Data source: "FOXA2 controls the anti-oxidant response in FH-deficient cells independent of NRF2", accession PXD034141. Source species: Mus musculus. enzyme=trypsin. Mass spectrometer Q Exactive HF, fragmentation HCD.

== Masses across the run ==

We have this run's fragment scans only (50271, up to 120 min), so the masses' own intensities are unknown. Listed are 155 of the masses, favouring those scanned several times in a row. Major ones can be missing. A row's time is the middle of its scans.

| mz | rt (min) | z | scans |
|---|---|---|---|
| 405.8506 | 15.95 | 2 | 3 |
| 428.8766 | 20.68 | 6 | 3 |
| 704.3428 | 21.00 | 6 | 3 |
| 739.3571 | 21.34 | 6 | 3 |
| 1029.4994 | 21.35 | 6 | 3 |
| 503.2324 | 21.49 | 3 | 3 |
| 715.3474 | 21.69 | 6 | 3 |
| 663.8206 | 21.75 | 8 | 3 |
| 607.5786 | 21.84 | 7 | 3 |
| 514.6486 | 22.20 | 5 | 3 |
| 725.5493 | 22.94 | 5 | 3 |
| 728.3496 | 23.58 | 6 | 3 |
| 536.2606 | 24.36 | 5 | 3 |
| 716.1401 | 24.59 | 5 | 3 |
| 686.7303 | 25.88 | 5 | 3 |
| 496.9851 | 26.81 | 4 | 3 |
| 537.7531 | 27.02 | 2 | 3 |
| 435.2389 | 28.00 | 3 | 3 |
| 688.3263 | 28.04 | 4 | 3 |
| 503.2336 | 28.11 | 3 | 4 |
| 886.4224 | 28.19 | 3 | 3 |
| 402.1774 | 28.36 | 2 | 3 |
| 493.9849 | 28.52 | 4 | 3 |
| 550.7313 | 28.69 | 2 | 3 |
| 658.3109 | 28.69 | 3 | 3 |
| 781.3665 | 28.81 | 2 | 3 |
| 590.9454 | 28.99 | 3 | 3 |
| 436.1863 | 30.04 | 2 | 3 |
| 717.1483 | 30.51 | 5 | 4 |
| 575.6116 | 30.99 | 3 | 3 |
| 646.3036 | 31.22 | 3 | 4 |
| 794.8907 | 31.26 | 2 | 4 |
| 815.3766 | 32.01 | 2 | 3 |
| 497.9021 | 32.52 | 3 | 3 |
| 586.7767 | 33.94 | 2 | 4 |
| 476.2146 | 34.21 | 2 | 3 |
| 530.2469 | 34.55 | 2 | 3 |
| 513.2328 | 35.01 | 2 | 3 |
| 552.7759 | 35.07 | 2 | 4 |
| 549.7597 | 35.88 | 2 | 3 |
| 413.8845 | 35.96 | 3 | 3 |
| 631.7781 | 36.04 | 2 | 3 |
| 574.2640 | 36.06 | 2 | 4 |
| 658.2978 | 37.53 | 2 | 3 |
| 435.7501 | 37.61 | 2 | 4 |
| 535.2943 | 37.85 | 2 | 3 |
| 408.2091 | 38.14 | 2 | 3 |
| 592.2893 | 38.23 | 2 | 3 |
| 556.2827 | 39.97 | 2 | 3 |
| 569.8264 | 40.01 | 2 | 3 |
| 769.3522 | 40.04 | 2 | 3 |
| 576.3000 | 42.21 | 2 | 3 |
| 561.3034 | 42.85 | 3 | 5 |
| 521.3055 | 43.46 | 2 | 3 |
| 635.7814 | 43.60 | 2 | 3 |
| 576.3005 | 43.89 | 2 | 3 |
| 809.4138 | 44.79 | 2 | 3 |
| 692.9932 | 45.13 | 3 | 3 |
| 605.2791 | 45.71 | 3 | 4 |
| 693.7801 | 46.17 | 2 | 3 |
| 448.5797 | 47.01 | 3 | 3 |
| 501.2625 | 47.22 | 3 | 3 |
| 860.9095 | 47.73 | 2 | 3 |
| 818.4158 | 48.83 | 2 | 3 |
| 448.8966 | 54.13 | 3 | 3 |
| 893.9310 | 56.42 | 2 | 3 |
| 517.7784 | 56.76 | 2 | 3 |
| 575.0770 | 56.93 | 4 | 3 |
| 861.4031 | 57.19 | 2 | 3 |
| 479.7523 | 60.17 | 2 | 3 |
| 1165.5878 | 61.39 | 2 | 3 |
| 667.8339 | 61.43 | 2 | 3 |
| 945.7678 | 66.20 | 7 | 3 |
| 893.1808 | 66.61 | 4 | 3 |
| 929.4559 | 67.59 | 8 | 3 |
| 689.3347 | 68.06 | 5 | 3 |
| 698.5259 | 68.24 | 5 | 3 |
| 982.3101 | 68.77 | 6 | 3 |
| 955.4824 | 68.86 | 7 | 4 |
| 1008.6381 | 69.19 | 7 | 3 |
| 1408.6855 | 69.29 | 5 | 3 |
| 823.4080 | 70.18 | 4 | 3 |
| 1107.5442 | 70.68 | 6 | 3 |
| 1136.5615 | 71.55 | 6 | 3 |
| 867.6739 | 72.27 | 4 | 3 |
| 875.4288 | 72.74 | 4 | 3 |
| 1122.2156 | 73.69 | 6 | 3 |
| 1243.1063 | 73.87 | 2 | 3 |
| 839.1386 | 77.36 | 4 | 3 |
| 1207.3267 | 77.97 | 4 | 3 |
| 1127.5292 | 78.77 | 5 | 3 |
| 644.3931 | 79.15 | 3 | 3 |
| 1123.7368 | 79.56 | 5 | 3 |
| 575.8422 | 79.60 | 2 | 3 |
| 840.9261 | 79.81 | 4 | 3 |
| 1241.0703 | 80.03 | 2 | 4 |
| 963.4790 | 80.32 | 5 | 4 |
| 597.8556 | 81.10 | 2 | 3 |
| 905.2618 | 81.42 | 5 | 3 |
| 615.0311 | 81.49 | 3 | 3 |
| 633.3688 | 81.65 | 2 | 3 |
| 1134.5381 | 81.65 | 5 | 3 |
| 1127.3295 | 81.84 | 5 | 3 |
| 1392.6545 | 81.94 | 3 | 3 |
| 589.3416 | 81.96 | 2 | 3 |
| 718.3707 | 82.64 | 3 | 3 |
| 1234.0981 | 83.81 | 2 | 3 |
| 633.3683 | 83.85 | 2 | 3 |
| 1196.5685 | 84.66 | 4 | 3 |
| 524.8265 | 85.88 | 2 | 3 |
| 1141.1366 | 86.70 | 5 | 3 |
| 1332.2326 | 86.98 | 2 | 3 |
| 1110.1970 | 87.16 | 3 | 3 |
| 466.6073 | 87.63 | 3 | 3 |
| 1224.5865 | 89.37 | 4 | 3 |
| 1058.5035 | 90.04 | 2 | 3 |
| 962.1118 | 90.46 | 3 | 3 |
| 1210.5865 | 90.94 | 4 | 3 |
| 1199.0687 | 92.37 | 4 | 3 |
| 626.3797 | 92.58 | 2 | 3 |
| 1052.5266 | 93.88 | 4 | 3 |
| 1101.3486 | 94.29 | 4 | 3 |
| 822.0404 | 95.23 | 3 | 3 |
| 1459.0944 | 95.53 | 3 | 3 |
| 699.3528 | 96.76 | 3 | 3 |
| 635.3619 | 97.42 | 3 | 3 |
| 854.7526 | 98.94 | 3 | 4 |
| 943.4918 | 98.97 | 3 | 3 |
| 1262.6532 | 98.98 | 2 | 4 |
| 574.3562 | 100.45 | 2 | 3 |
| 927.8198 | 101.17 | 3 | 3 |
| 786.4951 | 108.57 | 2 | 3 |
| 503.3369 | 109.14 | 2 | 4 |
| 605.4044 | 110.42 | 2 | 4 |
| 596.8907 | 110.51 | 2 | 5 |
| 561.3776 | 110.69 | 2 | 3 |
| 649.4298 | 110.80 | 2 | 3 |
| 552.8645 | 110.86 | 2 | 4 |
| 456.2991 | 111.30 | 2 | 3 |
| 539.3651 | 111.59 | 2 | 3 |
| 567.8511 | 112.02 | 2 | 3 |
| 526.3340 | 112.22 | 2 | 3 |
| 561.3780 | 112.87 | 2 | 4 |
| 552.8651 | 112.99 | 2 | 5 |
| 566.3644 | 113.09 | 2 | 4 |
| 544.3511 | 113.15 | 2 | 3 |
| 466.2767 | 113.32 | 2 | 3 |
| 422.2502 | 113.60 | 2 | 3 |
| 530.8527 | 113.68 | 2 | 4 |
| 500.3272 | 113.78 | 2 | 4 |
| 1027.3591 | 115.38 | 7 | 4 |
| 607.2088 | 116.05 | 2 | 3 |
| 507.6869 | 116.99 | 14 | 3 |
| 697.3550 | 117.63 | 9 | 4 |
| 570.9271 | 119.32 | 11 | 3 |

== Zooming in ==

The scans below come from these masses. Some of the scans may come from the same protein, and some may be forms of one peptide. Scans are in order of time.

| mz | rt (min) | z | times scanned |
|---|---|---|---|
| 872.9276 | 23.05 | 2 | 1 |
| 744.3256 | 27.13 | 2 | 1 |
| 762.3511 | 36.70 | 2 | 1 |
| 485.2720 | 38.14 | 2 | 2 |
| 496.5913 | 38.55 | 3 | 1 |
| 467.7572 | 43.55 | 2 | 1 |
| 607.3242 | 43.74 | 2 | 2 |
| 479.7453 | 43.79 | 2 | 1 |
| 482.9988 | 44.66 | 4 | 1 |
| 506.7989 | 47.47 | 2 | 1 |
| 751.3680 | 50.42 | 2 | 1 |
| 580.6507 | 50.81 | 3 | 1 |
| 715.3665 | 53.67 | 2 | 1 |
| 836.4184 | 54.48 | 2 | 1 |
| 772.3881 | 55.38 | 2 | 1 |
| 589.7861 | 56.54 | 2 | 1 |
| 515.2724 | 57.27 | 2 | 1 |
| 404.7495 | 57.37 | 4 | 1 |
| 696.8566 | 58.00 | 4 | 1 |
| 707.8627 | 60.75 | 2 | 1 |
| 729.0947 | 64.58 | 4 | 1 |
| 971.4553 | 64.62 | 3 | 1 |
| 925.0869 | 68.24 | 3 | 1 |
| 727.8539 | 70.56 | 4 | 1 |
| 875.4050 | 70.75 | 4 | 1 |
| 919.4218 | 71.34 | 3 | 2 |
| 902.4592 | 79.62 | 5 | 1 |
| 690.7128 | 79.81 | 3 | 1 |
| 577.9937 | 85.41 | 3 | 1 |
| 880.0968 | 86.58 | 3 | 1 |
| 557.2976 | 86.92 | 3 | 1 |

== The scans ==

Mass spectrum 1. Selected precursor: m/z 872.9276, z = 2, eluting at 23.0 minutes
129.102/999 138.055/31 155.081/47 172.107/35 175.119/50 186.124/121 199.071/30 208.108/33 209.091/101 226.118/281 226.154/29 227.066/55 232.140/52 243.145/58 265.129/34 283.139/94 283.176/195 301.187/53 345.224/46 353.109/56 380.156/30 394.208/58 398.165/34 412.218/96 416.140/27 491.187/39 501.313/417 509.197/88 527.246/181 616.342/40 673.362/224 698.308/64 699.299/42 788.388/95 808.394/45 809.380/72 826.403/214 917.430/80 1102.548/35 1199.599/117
Peak assignments: 175.119: y1 +R; 186.124: b2 +KG; 412.218: b4 +EP; 826.403: b7 +ERE; 394.208: b4-H2O; 808.394: b7-H2O; 809.380: b7-NH3
Rank 1: KGEPEREKPGVESM[+15.9949]R
Probability: 85%
Runners-up: other, probability 15%
Source protein: Nck-associated protein 1 (Nckap1, P28660)

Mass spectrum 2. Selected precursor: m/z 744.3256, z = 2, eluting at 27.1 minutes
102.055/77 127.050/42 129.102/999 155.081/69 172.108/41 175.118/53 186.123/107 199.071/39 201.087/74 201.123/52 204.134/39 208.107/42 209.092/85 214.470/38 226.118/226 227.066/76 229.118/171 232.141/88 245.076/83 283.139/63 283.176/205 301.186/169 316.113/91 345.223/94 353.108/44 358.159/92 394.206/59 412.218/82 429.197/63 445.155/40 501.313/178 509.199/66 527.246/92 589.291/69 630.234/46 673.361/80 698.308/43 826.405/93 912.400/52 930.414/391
Peak assignments: 204.134: y2 +GK; 301.186: y3 +P; 589.291: y7; 930.414: y10 +PED; 229.118: b2 +LD; 358.159: b3 +E; 429.197: b4 +A; 129.102: y1-H2O; 186.123: y2-H2O; 283.176: y3-H2O; 912.400: y10-H2O; 201.123: a2; 316.113: internal DEA; 445.155: internal DEAE; 102.055: imm E
Rank 1: LDEAEPEDSGGSPGK
Probability: 99%
Source protein: Cholesin (Chlsn, Q9CXL3)

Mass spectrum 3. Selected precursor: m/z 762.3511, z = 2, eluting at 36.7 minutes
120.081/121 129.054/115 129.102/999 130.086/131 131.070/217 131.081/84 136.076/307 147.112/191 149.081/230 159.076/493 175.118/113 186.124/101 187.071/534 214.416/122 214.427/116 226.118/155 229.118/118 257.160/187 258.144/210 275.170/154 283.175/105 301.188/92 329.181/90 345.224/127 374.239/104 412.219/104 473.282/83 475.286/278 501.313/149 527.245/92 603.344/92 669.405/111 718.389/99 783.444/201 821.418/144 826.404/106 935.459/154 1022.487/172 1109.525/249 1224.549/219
Peak assignments: 147.112: y1 +K; 275.170: y2 +Q; 374.239: y3 +V; 475.286: y4 +T; 603.344: y5 +Q; 821.418: y7 +SM; 935.459: y8 +N; 1022.487: y9 +S; 1109.525: y10 +S; 1224.549: y11 +D; 187.071: b2 +DA; 129.102: y1-H2O; 130.086: y1-NH3; 257.160: y2-H2O; 258.144: y2-NH3; 159.076: a2; 229.118: internal LD; 329.181: internal QTV
Rank 1: DALDSSNSMQTVQK
Probability: 99%
Source protein: Keratin, type I cytoskeletal 18 (Krt18, P05784) (or a close relative)

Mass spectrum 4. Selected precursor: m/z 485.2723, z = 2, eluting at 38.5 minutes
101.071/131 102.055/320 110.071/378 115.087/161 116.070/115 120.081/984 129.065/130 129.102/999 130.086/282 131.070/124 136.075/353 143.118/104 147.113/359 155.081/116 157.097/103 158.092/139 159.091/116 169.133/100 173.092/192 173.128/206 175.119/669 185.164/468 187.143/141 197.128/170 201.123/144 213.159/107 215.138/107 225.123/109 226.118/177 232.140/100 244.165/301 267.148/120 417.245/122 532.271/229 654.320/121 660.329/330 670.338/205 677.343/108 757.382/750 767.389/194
Peak assignments: 175.119: y1 +R; 417.245: y3 +LE; 532.271: y4 +D; 660.329: y5 +Q; 757.382: y6 +P; 213.159: b2 +VL; 158.092: y1-NH3; 185.164: a2; 101.071: imm Q; 102.055: imm E
Rank 1: VLPQDLER
Probability: 99%
Source protein: Surfeit locus protein 6 (Surf6, P70279)

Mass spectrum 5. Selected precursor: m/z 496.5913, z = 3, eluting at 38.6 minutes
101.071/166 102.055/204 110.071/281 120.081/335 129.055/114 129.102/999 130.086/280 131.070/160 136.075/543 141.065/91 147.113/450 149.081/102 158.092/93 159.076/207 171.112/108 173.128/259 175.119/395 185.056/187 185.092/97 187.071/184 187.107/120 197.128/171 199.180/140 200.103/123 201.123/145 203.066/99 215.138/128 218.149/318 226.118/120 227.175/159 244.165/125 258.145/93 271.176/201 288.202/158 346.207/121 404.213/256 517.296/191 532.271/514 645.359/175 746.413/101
Peak assignments: 175.119: y1 +R; 201.123: b2 +TV; 258.145: b3 +G; 158.092: y1-NH3; 173.128: a2; 101.071: imm Q
Rank 1: TVGNVSPTAQMVQR
Probability: 60%
Runners-up: other, probability 40%
Source protein: RNA-binding protein 7 (Rbm7, Q9CQT2), if the peptide is right

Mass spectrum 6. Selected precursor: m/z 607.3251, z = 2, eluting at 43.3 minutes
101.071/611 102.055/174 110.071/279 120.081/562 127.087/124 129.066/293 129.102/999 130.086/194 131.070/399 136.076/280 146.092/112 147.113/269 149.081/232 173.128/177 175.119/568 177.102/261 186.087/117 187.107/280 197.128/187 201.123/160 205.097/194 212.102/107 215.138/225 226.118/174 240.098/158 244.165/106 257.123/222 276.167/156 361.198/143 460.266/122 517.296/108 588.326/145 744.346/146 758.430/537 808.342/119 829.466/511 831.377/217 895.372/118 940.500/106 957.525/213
Peak assignments: 175.119: y1 +R; 361.198: y2 +W; 460.266: y3 +V; 588.326: y4 +Q; 758.430: y6 +GL; 829.466: y7 +A; 957.525: y8 +Q; 129.066: b2 +AG; 257.123: b3 +Q; 940.500: y8-NH3; 240.098: b3-NH3; 101.071: a2
Rank 1: AGQQAGLQVWR
Probability: 99%
Source protein: Scinderin (Scin, Q60604)

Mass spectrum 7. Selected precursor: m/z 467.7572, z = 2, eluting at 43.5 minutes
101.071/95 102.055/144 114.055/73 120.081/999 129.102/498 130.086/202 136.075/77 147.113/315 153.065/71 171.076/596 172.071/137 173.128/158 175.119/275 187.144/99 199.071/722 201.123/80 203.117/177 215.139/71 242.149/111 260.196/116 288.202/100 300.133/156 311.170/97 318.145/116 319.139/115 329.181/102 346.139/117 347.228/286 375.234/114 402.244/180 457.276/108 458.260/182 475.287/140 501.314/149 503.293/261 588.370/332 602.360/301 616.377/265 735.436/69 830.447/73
Peak assignments: 147.113: y1 +K; 260.196: y2 +L; 347.228: y3 +S; 475.287: y4 +Q; 201.123: b2 +VT; 129.102: y1-H2O; 130.086: y1-NH3; 457.276: y4-H2O; 458.260: y4-NH3; 173.128: a2; 101.071: imm Q
Rank 1: VTVC[+57.0215]QSLK
Probability: 90%

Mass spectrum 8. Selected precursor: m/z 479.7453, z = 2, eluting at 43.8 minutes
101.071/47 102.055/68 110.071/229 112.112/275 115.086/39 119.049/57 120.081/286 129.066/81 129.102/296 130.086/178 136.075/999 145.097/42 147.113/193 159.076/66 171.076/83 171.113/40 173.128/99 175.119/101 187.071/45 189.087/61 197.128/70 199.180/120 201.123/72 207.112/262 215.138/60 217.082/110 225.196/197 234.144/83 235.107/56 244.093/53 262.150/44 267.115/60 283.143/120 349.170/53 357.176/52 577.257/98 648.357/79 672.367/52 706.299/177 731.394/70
Peak assignments: 147.113: y1 +K; 234.144: y2 +S; 349.170: y3 +D; 648.357: y6 +SVI; 129.102: y1-H2O; 130.086: y1-NH3; 283.143: a2; 120.081: imm F; 136.075: imm Y
Rank 1: YFSVIDSK
Probability: 98%
Source protein: Protein adenylyltransferase FICD (Ficd, Q8BIX9)

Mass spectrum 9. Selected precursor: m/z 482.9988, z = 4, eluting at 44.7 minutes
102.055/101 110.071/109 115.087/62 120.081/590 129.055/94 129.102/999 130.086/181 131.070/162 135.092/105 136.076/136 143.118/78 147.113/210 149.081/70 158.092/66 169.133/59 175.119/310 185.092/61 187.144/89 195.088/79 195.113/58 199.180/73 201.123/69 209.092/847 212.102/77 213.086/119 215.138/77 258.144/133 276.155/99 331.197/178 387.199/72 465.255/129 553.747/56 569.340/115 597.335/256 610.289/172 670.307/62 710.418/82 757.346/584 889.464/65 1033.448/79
Peak assignments: 175.119: y1 +R; 553.747: y8 2+; 610.289: y9 2+ +L; 387.199: b3 +TRE; 597.335: b5 +PL; 710.418: b6 +I; 158.092: y1-NH3; 569.340: a5; 102.055: imm E
Rank 1: TREPLILEEEREMQR
Probability: 90%
Source protein: WD repeat-containing protein 3 (Wdr3, Q8BHB4)

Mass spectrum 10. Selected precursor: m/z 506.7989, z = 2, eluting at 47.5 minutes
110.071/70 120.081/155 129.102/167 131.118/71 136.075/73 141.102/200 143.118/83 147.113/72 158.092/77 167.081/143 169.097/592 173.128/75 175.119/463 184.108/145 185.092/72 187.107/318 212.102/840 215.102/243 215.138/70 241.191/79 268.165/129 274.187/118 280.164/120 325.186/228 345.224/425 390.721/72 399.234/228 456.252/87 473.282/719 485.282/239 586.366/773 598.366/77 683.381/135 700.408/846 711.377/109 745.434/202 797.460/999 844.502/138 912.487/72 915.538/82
Peak assignments: 175.119: y1 +R; 485.282: y4 +PVN; 598.366: y5 +I; 745.434: y6 +F; 844.502: y7 +V; 915.538: y8 +A; 169.097: b2 +PA; 268.165: b3 +V; 158.092: y1-NH3; 141.102: a2; 120.081: imm F
Rank 1: PAVFIPVNR
Probability: 99%
Source protein: DEAH (Asp-Glu-Ala-His) box polypeptide 37 (Dhx37, Q6NZL1)

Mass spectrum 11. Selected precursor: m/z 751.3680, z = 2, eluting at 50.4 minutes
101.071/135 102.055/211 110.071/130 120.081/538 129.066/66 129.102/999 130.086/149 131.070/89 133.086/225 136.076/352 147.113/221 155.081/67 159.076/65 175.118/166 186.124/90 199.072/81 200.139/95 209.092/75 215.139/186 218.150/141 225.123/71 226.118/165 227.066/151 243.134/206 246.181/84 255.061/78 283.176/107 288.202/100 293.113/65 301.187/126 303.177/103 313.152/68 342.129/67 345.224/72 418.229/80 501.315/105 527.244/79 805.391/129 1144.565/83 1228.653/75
Peak assignments: 147.113: y1 +K; 246.181: y2 +V; 805.391: y7; 1144.565: y10 +PEI; 243.134: b2 +IE; 129.102: y1-H2O; 130.086: y1-NH3; 225.123: b2-H2O; 215.139: a2; 102.055: imm E
Rank 1: IEDPEIN[+0.9840]SIEDVK
Probability: 80%
Runners-up: other, probability 20%
Source protein: Protein RRP5 homolog (Pdcd11, Q6NS46), if the peptide is right

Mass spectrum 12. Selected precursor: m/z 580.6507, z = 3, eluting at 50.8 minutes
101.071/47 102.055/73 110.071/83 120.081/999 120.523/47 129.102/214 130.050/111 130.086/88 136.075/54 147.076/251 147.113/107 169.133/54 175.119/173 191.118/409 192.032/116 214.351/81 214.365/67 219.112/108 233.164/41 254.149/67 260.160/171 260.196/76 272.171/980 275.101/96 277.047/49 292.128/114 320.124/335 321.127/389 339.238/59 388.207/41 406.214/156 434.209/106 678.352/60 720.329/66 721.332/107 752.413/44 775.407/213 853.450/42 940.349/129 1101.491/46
Peak assignments: nothing assigned
Rank 1: no confident match

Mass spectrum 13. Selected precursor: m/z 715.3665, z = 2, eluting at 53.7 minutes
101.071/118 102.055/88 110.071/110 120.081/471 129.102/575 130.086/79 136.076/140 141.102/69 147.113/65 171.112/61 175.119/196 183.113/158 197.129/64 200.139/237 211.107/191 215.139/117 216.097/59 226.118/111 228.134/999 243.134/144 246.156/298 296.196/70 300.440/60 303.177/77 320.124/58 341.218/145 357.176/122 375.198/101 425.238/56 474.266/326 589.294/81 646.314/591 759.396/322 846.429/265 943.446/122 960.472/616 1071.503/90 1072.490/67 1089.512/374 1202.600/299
Peak assignments: 175.119: y1 +R; 246.156: y2 +A; 375.198: y3 +E; 474.266: y4 +V; 589.294: y5 +D; 646.314: y6 +G; 759.396: y7 +L; 846.429: y8 +S; 960.472: y9 +N; 1089.512: y10 +E; 1202.600: y11 +L; 228.134: b2 +IN; 341.218: b3 +L; 943.446: y9-NH3; 1071.503: y10-H2O; 1072.490: y10-NH3; 211.107: b2-NH3; 200.139: a2; 171.112: internal LG; 215.139: internal LE-CO; 243.134: internal LE; 357.176: internal NLE; 102.055: imm E
Rank 1: INLENSLGDVEAR
Probability: 99%
Source protein: Keratin, type I cytoskeletal 18 (Krt18, P05784) (or a close relative)

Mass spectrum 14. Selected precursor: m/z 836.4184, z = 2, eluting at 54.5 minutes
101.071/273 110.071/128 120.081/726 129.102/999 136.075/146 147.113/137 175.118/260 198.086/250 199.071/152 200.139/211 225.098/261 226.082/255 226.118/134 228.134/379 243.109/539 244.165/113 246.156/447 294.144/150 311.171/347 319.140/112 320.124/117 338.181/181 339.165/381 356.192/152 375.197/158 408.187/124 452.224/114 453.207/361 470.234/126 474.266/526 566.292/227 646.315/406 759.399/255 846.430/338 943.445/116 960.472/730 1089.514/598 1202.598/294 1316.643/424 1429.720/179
Relative to scan 13, this peptide measures about 242.10 Da heavier. The peaks in common include that scan's y3, y4, y6, y7, y8, y9, y10 and y11. Shifted by that mass: that scan's b2 to 470.234 (b4 here).
Peak assignments: 175.118: y1 +R; 246.156: y2 +A; 375.197: y3 +E; 474.266: y4 +V; 646.315: y6 +GD; 759.399: y7 +L; 846.430: y8 +S; 960.472: y9 +N; 1089.514: y10 +E; 1202.598: y11 +L; 1316.643: y12 +N; 1429.720: y13 +I; 243.109: b2 +QN; 356.192: b3 +I; 470.234: b4 +N; 943.445: y9-NH3; 225.098: b2-H2O; 226.082: b2-NH3; 338.181: b3-H2O; 339.165: b3-NH3; 452.224: b4-H2O; 453.207: b4-NH3; 566.292: b5-NH3; 101.071: a1; 200.139: internal NI-CO; 228.134: internal NI
Rank 1: QNINLENSLGDVEAR
Probability: 99%
Source protein: Keratin, type I cytoskeletal 18 (Krt18, P05784) (or a close relative)

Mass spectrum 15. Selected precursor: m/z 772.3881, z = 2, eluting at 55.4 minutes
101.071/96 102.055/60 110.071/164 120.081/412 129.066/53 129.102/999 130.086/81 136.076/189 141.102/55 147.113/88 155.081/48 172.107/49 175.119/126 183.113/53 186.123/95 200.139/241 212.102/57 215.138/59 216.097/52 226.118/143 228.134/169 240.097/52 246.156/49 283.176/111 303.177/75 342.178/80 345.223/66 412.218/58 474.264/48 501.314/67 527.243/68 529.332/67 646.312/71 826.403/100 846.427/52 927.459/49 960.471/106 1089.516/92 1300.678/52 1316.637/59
Compared with scan 13, the neutral mass is about 114.04 Da heavier. Recurring here: scan 13's y1, y2, y4, y6, y8, y9 and y10. Shifted by that mass: scan 13's b2 to 342.178 (b3 here), y11 to 1316.637 (y12 here).
Peak assignments: 175.119: y1 +R; 246.156: y2 +A; 474.264: y4 +VE; 646.312: y6 +GD; 846.427: y8 +SL; 960.471: y9 +N; 1089.516: y10 +E; 1316.637: y12 +NL; 228.134: b2 +NI; 342.178: b3 +N; 200.139: a2; 102.055: imm E
Rank 1: NINLENSLGDVEAR
Probability: 99%
Source protein: Keratin, type I cytoskeletal 18 (Krt18, P05784) (or a close relative)

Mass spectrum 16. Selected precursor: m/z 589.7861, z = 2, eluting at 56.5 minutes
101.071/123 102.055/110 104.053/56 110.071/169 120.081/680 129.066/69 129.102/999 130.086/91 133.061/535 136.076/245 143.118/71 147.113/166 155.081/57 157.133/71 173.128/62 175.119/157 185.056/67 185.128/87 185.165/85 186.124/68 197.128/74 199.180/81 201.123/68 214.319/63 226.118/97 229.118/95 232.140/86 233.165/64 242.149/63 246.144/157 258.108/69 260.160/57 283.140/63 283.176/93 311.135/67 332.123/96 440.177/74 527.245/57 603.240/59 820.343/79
Peak assignments: 133.061: y1 +N; 246.144: y2 +L; 820.343: b7; 229.118: y2-NH3; 311.135: b3-NH3; 440.177: b4-NH3; 603.240: b5-NH3; 101.071: a1; 102.055: imm E; 136.076: imm Y
Rank 1: QAQEYEALLN
Probability: 80%
Runners-up: other, probability 20%
Source protein: Keratin, type I cytoskeletal 18 (Krt18, P05784) (or a close relative), if the peptide is right

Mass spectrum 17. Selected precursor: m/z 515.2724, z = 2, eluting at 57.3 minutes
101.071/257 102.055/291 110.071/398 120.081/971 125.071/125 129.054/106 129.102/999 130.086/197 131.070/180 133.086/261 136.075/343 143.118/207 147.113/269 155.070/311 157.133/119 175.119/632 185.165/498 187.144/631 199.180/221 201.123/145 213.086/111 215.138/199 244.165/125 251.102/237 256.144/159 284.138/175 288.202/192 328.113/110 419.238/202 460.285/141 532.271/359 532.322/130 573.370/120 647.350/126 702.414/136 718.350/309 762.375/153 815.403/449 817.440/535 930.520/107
Peak assignments: 175.119: y1 +R; 532.271: y4 +LED; 718.350: y5 +W; 815.403: y6 +P; 215.138: b2 +TI; 187.144: a2; 102.055: imm E
Rank 1: TIPWLEDR
Probability: 80%
Runners-up: other, probability 20%

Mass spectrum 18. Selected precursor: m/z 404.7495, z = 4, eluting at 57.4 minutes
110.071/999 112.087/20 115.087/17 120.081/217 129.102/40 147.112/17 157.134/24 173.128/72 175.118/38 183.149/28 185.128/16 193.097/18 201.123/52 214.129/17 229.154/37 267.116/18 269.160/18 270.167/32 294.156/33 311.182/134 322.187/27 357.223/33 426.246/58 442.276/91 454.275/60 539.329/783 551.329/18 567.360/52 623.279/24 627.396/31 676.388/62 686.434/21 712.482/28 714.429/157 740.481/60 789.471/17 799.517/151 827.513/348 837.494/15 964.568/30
Peak assignments: 229.154: y2 +PL; 442.276: y4 +GR; 539.329: y5 +P; 270.167: y5 2+; 676.388: y6 +H; 789.471: y7 +L; 201.123: b2 +LS; 567.360: b5 +LRP; 827.513: b7 +IF; 173.128: a2; 799.517: a7; 214.129: internal GR; 311.182: internal PGR; 357.223: internal SLR; 454.275: internal SLRP; 110.071: imm H; 112.087: imm R-NH3; 120.081: imm F
Rank 1: LSLRPIFLHPGRPL
Probability: 98%
Source protein: Protein RRP5 homolog (Pdcd11, Q6NS46)

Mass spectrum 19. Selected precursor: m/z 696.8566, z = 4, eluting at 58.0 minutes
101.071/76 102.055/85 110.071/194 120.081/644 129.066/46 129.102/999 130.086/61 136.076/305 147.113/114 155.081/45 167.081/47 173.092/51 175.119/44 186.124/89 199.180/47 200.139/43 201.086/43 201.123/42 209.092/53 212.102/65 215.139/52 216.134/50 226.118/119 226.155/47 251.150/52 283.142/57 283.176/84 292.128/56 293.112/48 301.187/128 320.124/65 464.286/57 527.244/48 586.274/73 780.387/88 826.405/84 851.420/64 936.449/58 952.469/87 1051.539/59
Peak assignments: 147.113: y1 +K; 464.286: y4 +GFI; 780.387: y7 +SND; 851.420: y8 +A; 952.469: y9 +T; 1051.539: y10 +V; 936.449: b8; 129.102: y1-H2O; 130.086: y1-NH3; 320.124: internal DGF; 586.274: internal PDHHV; 102.055: imm E; 110.071: imm H; 120.081: imm F
Rank 1: VKDMVSFEVPDHHVLVTASNDGFIK
Probability: 90%
Source protein: p21-activated protein kinase-interacting protein 1 (Pak1ip1, Q9DCE5)

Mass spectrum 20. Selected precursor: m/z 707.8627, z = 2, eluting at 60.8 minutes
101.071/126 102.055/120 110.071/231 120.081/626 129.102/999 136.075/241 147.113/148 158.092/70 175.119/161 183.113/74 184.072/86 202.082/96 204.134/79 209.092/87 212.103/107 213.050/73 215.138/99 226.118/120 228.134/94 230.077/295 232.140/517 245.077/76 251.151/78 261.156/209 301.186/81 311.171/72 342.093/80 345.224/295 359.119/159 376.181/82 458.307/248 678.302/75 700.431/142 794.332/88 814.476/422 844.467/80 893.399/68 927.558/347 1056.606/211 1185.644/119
Peak assignments: 175.119: y1 +R; 232.140: y2 +G; 345.224: y3 +L; 458.307: y4 +L; 700.431: y5 +K[+114.0317]; 814.476: y6 +N; 927.558: y7 +L; 1056.606: y8 +E; 1185.644: y9 +E; 230.077: b2 +ND; 359.119: b3 +E; 158.092: y1-NH3; 213.050: b2-NH3; 342.093: b3-NH3; 202.082: a2; 228.134: internal LN; 245.077: internal DE; 102.055: imm E
Rank 1: NDEELNK[+114.0317]LLGR
Probability: 90%
Source protein: Histone H2A type 1-B (H2ac4, C0HKE1) (or a close relative)

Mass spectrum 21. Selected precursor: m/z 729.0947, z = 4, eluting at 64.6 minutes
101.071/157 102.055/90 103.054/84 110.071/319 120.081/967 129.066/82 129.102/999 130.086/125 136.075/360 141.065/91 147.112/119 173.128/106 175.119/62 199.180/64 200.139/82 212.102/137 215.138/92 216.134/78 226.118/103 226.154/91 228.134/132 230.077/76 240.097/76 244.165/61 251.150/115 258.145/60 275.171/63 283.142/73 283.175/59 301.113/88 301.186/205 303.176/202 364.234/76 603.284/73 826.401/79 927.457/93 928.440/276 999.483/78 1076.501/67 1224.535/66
Peak assignments: 147.112: y1 +K; 275.171: y2 +Q; 1224.535: y11; 928.440: b8; 129.102: y1-H2O; 130.086: y1-NH3; 258.145: y2-NH3; 301.113: internal NDA; 101.071: imm Q; 102.055: imm E; 120.081: imm F
Rank 1: RLLEDGEDFSLNDALDSSNSMQTVQK at M+1
Probability: 55%
Runners-up: other, probability 45%
Source protein: Keratin, type I cytoskeletal 18 (Krt18, P05784) (or a close relative), if the peptide is right

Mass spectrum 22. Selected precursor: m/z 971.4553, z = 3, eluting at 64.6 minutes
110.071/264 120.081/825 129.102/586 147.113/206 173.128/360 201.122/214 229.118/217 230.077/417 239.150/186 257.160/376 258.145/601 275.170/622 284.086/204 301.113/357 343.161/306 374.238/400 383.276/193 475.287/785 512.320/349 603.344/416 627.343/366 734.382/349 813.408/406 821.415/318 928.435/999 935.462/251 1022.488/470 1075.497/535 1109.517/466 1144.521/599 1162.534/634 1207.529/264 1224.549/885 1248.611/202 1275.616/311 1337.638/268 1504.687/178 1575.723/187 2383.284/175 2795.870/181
Compared with scan 3, this peptide measures about 1388.66 Da heavier. Shared peaks include scan 3's y3, y4, y5, y7, y8, y9, y10 and y11. Shifted by that mass: scan 3's b2 to 1575.723 (b14 here).
Peak assignments: 147.113: y1 +K; 275.170: y2 +Q; 374.238: y3 +V; 475.287: y4 +T; 603.344: y5 +Q; 734.382: y6 +M; 821.415: y7 +S; 935.462: y8 +N; 1022.488: y9 +S; 1109.517: y10 +S; 1224.549: y11 +D; 1337.638: y12 +L; 383.276: b3 +RLL; 512.320: b4 +E; 627.343: b5 +D; 813.408: b7 +GE; 928.435: b8 +D; 1075.497: b9 +F; 1162.534: b10 +S; 1275.616: b11 +L; 1504.687: b13 +ND; 1575.723: b14 +A; 129.102: y1-H2O; 257.160: y2-H2O; 258.145: y2-NH3; 1207.529: y11-NH3; 1144.521: b10-H2O; 173.128: internal SL-CO; 201.122: internal SL; 229.118: internal LD; 230.077: internal ND; 301.113: internal NDA; 343.161: internal LND; 120.081: imm F
Rank 1: RLLEDGEDFSLNDALDSSNSMQTVQK
Probability: 99%
Source protein: Keratin, type I cytoskeletal 18 (Krt18, P05784) (or a close relative)

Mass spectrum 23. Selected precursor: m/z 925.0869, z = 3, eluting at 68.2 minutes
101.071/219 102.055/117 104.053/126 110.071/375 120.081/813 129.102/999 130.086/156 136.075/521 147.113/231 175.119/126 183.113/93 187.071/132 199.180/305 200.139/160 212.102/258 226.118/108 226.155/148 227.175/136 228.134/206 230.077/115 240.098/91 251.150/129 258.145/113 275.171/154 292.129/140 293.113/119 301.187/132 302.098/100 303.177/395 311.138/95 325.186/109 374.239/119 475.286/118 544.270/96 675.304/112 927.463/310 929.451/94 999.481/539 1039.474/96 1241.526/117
Compared with scan 22, the neutral mass is about 139.11 Da lighter. Shared peaks include that scan's y1, y2, y3 and y4.
Peak assignments: 147.113: y1 +K; 275.171: y2 +Q; 374.239: y3 +V; 475.286: y4 +T; 1039.474: y9; 1241.526: y11 +DS; 227.175: b2 +LL; 129.102: y1-H2O; 130.086: y1-NH3; 258.145: y2-NH3; 199.180: a2; 302.098: internal EDG; 101.071: imm Q; 102.055: imm E; 104.053: imm M; 120.081: imm F
Rank 1: LLEDGEDFSLNDALDSSN[+0.9840]SM[+15.9949]QTVQK
Probability: 70%
Runners-up: LLEDGEDFSLNDALDSSNSM[+15.9949]Q[+0.9840]TVQK, probability 10%; other, probability 20%
The fragments leave the site open.
Source protein: Keratin, type I cytoskeletal 18 (Krt18, P05784) (or a close relative)

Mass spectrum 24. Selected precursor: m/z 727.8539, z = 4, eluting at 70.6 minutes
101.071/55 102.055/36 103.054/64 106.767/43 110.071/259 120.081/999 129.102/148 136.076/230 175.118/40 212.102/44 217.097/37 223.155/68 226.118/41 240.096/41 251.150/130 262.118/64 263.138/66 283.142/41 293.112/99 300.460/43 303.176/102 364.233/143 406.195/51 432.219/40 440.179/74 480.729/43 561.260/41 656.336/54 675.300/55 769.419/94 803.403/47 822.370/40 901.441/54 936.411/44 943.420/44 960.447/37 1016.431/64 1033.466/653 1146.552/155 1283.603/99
Peak assignments: 175.118: y1 +R; 303.176: y2 +Q; 432.219: y3 +E; 561.260: y4 +E; 675.300: y5 +N; 822.370: y6 +F; 936.411: y7 +N; 1033.466: y8 +P; 1146.552: y9 +L; 1283.603: y10 +H; 901.441: y14 2+; 262.118: b2 +FN; 960.447: b8; 480.729: b8 2+; 1016.431: y8-NH3; 943.420: b8-NH3; 212.102: internal PN; 223.155: internal LH-CO; 251.150: internal LH; 293.112: internal YE; 364.233: internal ILH; 406.195: internal YEI; 440.179: internal FYE; 101.071: imm Q; 102.055: imm E; 110.071: imm H; 120.081: imm F; 136.076: imm Y
Rank 1: FNKEQQNAFYEILHLPNFNEEQR
Probability: 75%
Runners-up: other, probability 25%

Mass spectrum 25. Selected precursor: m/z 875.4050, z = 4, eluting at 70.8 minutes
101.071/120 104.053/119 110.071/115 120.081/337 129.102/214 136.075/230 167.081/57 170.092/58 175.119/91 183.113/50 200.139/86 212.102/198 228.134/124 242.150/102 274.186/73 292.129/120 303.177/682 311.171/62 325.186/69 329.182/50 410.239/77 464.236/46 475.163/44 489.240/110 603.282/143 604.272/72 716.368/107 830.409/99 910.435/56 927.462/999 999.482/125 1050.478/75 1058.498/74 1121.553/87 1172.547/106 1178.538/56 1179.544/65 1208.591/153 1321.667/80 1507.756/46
Peak assignments: nothing assigned
Rank 1: no confident match

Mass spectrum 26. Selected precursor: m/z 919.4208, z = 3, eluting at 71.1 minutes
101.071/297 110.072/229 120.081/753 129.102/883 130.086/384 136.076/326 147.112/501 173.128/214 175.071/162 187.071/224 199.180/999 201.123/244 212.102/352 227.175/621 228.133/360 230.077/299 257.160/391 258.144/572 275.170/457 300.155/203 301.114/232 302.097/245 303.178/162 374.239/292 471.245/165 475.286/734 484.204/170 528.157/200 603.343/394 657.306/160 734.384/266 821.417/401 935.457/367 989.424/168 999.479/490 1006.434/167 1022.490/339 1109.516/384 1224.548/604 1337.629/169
Against scan 22, this peptide measures about 156.10 Da lighter. Shared peaks include that scan's y5, y6, y7, y8, y9, y10, y11 and y12. Shifted by that mass: scan 22's b3 to 227.175 (b2 here), b5 to 471.245 (b4 here), b7 to 657.306 (b6 here), b10 to 1006.434 (b9 here).
Peak assignments: 147.112: y1 +K; 275.170: y2 +Q; 374.239: y3 +V; 475.286: y4 +T; 603.343: y5 +Q; 734.384: y6 +M; 821.417: y7 +S; 935.457: y8 +N; 1022.490: y9 +S; 1109.516: y10 +S; 1224.548: y11 +D; 1337.629: y12 +L; 227.175: b2 +LL; 471.245: b4 +ED; 657.306: b6 +GE; 1006.434: b9 +DFS; 129.102: y1-H2O; 130.086: y1-NH3; 257.160: y2-H2O; 258.144: y2-NH3; 199.180: a2; 173.128: internal SL-CO; 175.071: internal SS; 187.071: internal GE; 201.123: internal SL; 228.133: internal LN; 230.077: internal ND; 300.155: internal DAL; 301.114: internal NDA; 302.097: internal EDG; 101.071: imm Q; 120.081: imm F
Rank 1: LLEDGEDFSLNDALDSSNSMQTVQK
Probability: 99%
Source protein: Keratin, type I cytoskeletal 18 (Krt18, P05784) (or a close relative)

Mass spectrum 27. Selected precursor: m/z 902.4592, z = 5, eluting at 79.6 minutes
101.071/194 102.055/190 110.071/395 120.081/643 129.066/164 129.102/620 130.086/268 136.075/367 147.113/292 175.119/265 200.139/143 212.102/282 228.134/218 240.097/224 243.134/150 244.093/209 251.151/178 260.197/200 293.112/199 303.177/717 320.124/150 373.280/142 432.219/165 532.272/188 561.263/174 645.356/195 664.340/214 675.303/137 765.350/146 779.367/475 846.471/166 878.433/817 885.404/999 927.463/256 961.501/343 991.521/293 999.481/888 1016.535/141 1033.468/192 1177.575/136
Peak assignments: 147.113: y1 +K; 260.197: y2 +I; 373.280: y3 +L; 846.471: y7; 664.340: b6; 779.367: b7 +D; 129.102: y1-H2O; 130.086: y1-NH3; 244.093: internal EGG; 101.071: imm Q; 102.055: imm E; 110.071: imm H; 120.081: imm F; 136.075: imm Y
Rank 1: LGEHNIDALEGGEQFIDAAKIIRHPN[-17.0265]YNANTYNNDIMLIK
Probability: 10%
Runners-up: LGEHNIDALEGGEQFIDAAKIIRHPNYN[-17.0265]ANTYNNDIMLIK, probability 10%; LGEHNIDALEGGEQFIDAAKIIRHPNYNAN[-17.0265]TYNNDIMLIK, probability 10%; LGEHNIDALEGGEQFIDAAKIIRHPNYNANTYN[-17.0265]NDIMLIK, probability 5%; other, probability 65%
The fragments leave the site open.
Source protein: trypsin (Prss3b, Q9CPN9), if the peptide is right

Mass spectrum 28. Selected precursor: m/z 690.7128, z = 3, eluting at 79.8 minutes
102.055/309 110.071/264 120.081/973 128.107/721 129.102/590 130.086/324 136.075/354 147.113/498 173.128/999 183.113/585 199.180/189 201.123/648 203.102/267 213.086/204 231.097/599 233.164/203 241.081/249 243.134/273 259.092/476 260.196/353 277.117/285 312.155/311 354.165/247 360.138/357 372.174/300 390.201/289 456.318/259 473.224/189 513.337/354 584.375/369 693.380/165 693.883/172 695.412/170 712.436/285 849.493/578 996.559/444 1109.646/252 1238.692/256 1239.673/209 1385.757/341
Peak assignments: 147.113: y1 +K; 260.196: y2 +I; 456.318: y4 +PV; 513.337: y5 +G; 584.375: y6 +A; 712.436: y7 +Q; 849.493: y8 +H; 996.559: y9 +F; 1109.646: y10 +L; 1238.692: y11 +E; 1385.757: y12 +F; 693.380: y12 2+; 201.123: b2 +VT; 129.102: y1-H2O; 130.086: y1-NH3; 695.412: y7-NH3; 183.113: b2-H2O; 312.155: b3-H2O; 173.128: a2; 203.102: internal TE-CO; 213.086: internal TE-H2O; 231.097: internal TE; 241.081: internal EE-H2O; 243.134: internal EL; 259.092: internal EE; 277.117: internal FE; 354.165: internal EEL-H2O; 360.138: internal TEE; 372.174: internal EEL; 390.201: internal LFE; 473.224: internal TEEL; 102.055: imm E; 110.071: imm H; 120.081: imm F; 693.883: y12 2+ M+1
Rank 1: VTEELLFELFHQAGPVIK
Probability: 99%
Source protein: RNA-binding protein 7 (Rbm7, Q9CQT2)

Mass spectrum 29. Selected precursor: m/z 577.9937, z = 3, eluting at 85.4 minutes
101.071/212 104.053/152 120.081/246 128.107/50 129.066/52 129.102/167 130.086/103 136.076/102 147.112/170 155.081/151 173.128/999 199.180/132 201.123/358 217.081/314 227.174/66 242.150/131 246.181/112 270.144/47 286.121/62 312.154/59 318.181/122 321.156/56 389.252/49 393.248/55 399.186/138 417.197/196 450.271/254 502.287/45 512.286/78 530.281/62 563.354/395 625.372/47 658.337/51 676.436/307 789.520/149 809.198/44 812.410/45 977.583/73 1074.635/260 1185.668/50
Peak assignments: 147.112: y1 +K; 246.181: y2 +V; 393.248: y3 +F; 450.271: y4 +G; 563.354: y5 +I; 676.436: y6 +L; 789.520: y7 +L; 977.583: y9 +GM; 1074.635: y10 +P; 201.123: b2 +SL; 417.197: b4 +SE; 530.281: b5 +I; 658.337: b6 +Q; 812.410: b8 +PG; 129.102: y1-H2O; 130.086: y1-NH3; 1185.668: y11-NH3; 270.144: b3-H2O; 399.186: b4-H2O; 173.128: a2; 502.287: a5; 155.081: internal PG; 199.180: internal LL-CO; 217.081: internal SE; 227.174: internal LL; 242.150: internal IQ; 286.121: internal PGM; 318.181: internal IGF; 512.286: internal PGMLL; 625.372: internal PGMLLI; 101.071: imm Q; 104.053: imm M; 120.081: imm F
Rank 1: SLSEIQPGMLLIGFVK
Probability: 99%
Source protein: Protein RRP5 homolog (Pdcd11, Q6NS46)

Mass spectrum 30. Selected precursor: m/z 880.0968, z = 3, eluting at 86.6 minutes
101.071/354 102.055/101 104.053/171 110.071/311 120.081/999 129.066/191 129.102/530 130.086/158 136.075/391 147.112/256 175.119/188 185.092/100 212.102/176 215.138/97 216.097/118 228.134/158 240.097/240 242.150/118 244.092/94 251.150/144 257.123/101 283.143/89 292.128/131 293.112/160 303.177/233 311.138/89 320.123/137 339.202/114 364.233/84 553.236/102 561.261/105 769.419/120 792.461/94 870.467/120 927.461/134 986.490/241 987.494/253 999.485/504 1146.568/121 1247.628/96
Peak assignments: 147.112: y1 +K; 769.419: y6; 870.467: y7 +T; 1146.568: y9 +FE; 1247.628: y10 +T; 129.102: y1-H2O; 130.086: y1-NH3; 986.490: b10-H2O; 987.494: b10-NH3; 339.202: internal PLQ; 101.071: imm Q; 102.055: imm E; 104.053: imm M; 120.081: imm F
Rank 1: FGIQSSSSPLQQMTFETSFQFLK
Probability: 60%
Runners-up: other, probability 40%
Source protein: DNA-directed RNA polymerase I subunit RPA1 (Polr1a, O35134), if the peptide is right

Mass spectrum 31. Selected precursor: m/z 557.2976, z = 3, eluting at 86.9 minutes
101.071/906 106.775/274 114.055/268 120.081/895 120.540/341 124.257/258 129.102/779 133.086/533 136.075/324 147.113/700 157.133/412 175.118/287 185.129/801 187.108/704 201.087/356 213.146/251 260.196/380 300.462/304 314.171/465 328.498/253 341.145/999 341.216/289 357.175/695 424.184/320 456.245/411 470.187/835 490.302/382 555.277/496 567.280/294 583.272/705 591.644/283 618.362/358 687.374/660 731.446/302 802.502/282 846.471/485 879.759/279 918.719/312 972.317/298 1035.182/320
Peak assignments: 147.113: y1 +K; 260.196: y2 +L; 490.302: y4 +VM; 618.362: y5 +Q; 731.446: y6 +I; 846.471: y7 +D; 341.145: b4; 470.187: b5 +E; 583.272: b6 +L; 129.102: y1-H2O; 555.277: a6; 341.216: internal IQV; 357.175: internal LQD; 456.245: internal DIQV; 101.071: imm Q
Rank 1: PAGDELLQDIQVMLK
Probability: 99%
Source protein: DNA replication licensing factor MCM5 (Mcm5, P49718)

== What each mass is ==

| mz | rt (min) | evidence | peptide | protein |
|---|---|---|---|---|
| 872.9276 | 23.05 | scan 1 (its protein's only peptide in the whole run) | KGEPEREKPGVESM[+15.9949]R | Nckap1 (rests on one peptide) |
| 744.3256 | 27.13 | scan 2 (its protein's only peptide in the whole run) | LDEAEPEDSGGSPGK | Chlsn (rests on one peptide) |
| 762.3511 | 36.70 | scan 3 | DALDSSNSMQTVQK | Krt18 (or a close relative) |
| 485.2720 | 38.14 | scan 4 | VLPQDLER | Surf6 |
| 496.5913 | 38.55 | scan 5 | TVGNVSPTAQMVQR (uncertain) | Rbm7, if the peptide is right |
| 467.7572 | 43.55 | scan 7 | VTVC[+57.0215]QSLK | - |
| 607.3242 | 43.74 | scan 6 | AGQQAGLQVWR | Scin |
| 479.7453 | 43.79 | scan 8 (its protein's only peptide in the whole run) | YFSVIDSK | Ficd (rests on one peptide) |
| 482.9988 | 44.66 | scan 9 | TREPLILEEEREMQR | Wdr3 |
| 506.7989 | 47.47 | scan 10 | PAVFIPVNR | Dhx37 |
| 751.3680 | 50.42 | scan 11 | IEDPEIN[+0.9840]SIEDVK (uncertain) | Pdcd11, if the peptide is right |
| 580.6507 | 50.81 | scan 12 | no label | - |
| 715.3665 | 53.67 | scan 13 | INLENSLGDVEAR | Krt18 (or a close relative) |
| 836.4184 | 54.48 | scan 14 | QNINLENSLGDVEAR | Krt18 (or a close relative) |
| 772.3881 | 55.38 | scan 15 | NINLENSLGDVEAR | Krt18 (or a close relative) |
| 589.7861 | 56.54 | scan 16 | QAQEYEALLN (uncertain) | Krt18 (or a close relative), if the peptide is right |
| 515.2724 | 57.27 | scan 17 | TIPWLEDR (uncertain) | - |
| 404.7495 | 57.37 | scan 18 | LSLRPIFLHPGRPL | Pdcd11 |
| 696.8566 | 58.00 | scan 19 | VKDMVSFEVPDHHVLVTASNDGFIK | Pak1ip1 |
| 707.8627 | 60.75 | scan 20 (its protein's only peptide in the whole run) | NDEELNK[+114.0317]LLGR | H2ac4 (or a close relative) (rests on one peptide) |
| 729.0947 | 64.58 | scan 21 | RLLEDGEDFSLNDALDSSNSMQTVQK at M+1 (uncertain) | Krt18 (or a close relative), if the peptide is right |
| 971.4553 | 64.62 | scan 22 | RLLEDGEDFSLNDALDSSNSMQTVQK | Krt18 (or a close relative) |
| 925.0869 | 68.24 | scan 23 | LLEDGEDFSLNDALDSSN[+0.9840]SM[+15.9949]QTVQK (site uncertain) | Krt18 (or a close relative) |
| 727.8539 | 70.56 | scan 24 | FNKEQQNAFYEILHLPNFNEEQR (uncertain) | - |
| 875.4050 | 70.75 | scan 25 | no label | - |
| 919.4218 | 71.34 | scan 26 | LLEDGEDFSLNDALDSSNSMQTVQK | Krt18 (or a close relative) |
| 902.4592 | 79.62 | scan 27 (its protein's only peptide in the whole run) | LGEHNIDALEGGEQFIDAAKIIRHPN[-17.0265]YNANTYNNDIMLIK (only a guess) | Prss3b, if the peptide is right (rests on one peptide) |
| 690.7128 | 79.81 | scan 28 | VTEELLFELFHQAGPVIK | Rbm7 |
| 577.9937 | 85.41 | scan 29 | SLSEIQPGMLLIGFVK | Pdcd11 |
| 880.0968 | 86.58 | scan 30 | FGIQSSSSPLQQMTFETSFQFLK (uncertain) | Polr1a, if the peptide is right |
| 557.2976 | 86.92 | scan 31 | PAGDELLQDIQVMLK | Mcm5 |

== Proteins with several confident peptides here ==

- Scans 3, 13, 14, 15, 22, 23 and 26: 6 peptides of Keratin, type I cytoskeletal 18 (Krt18, P05784). These scans cover residues 309-323 and 375-400 of its 423 residues. Scans 16 and 21 may belong here too.
- Scans 18 and 29: 2 peptides of Protein RRP5 homolog (Pdcd11, Q6NS46). These scans cover residues 343-356 and 722-737 of its 1862 residues. Scan 11 may belong here too.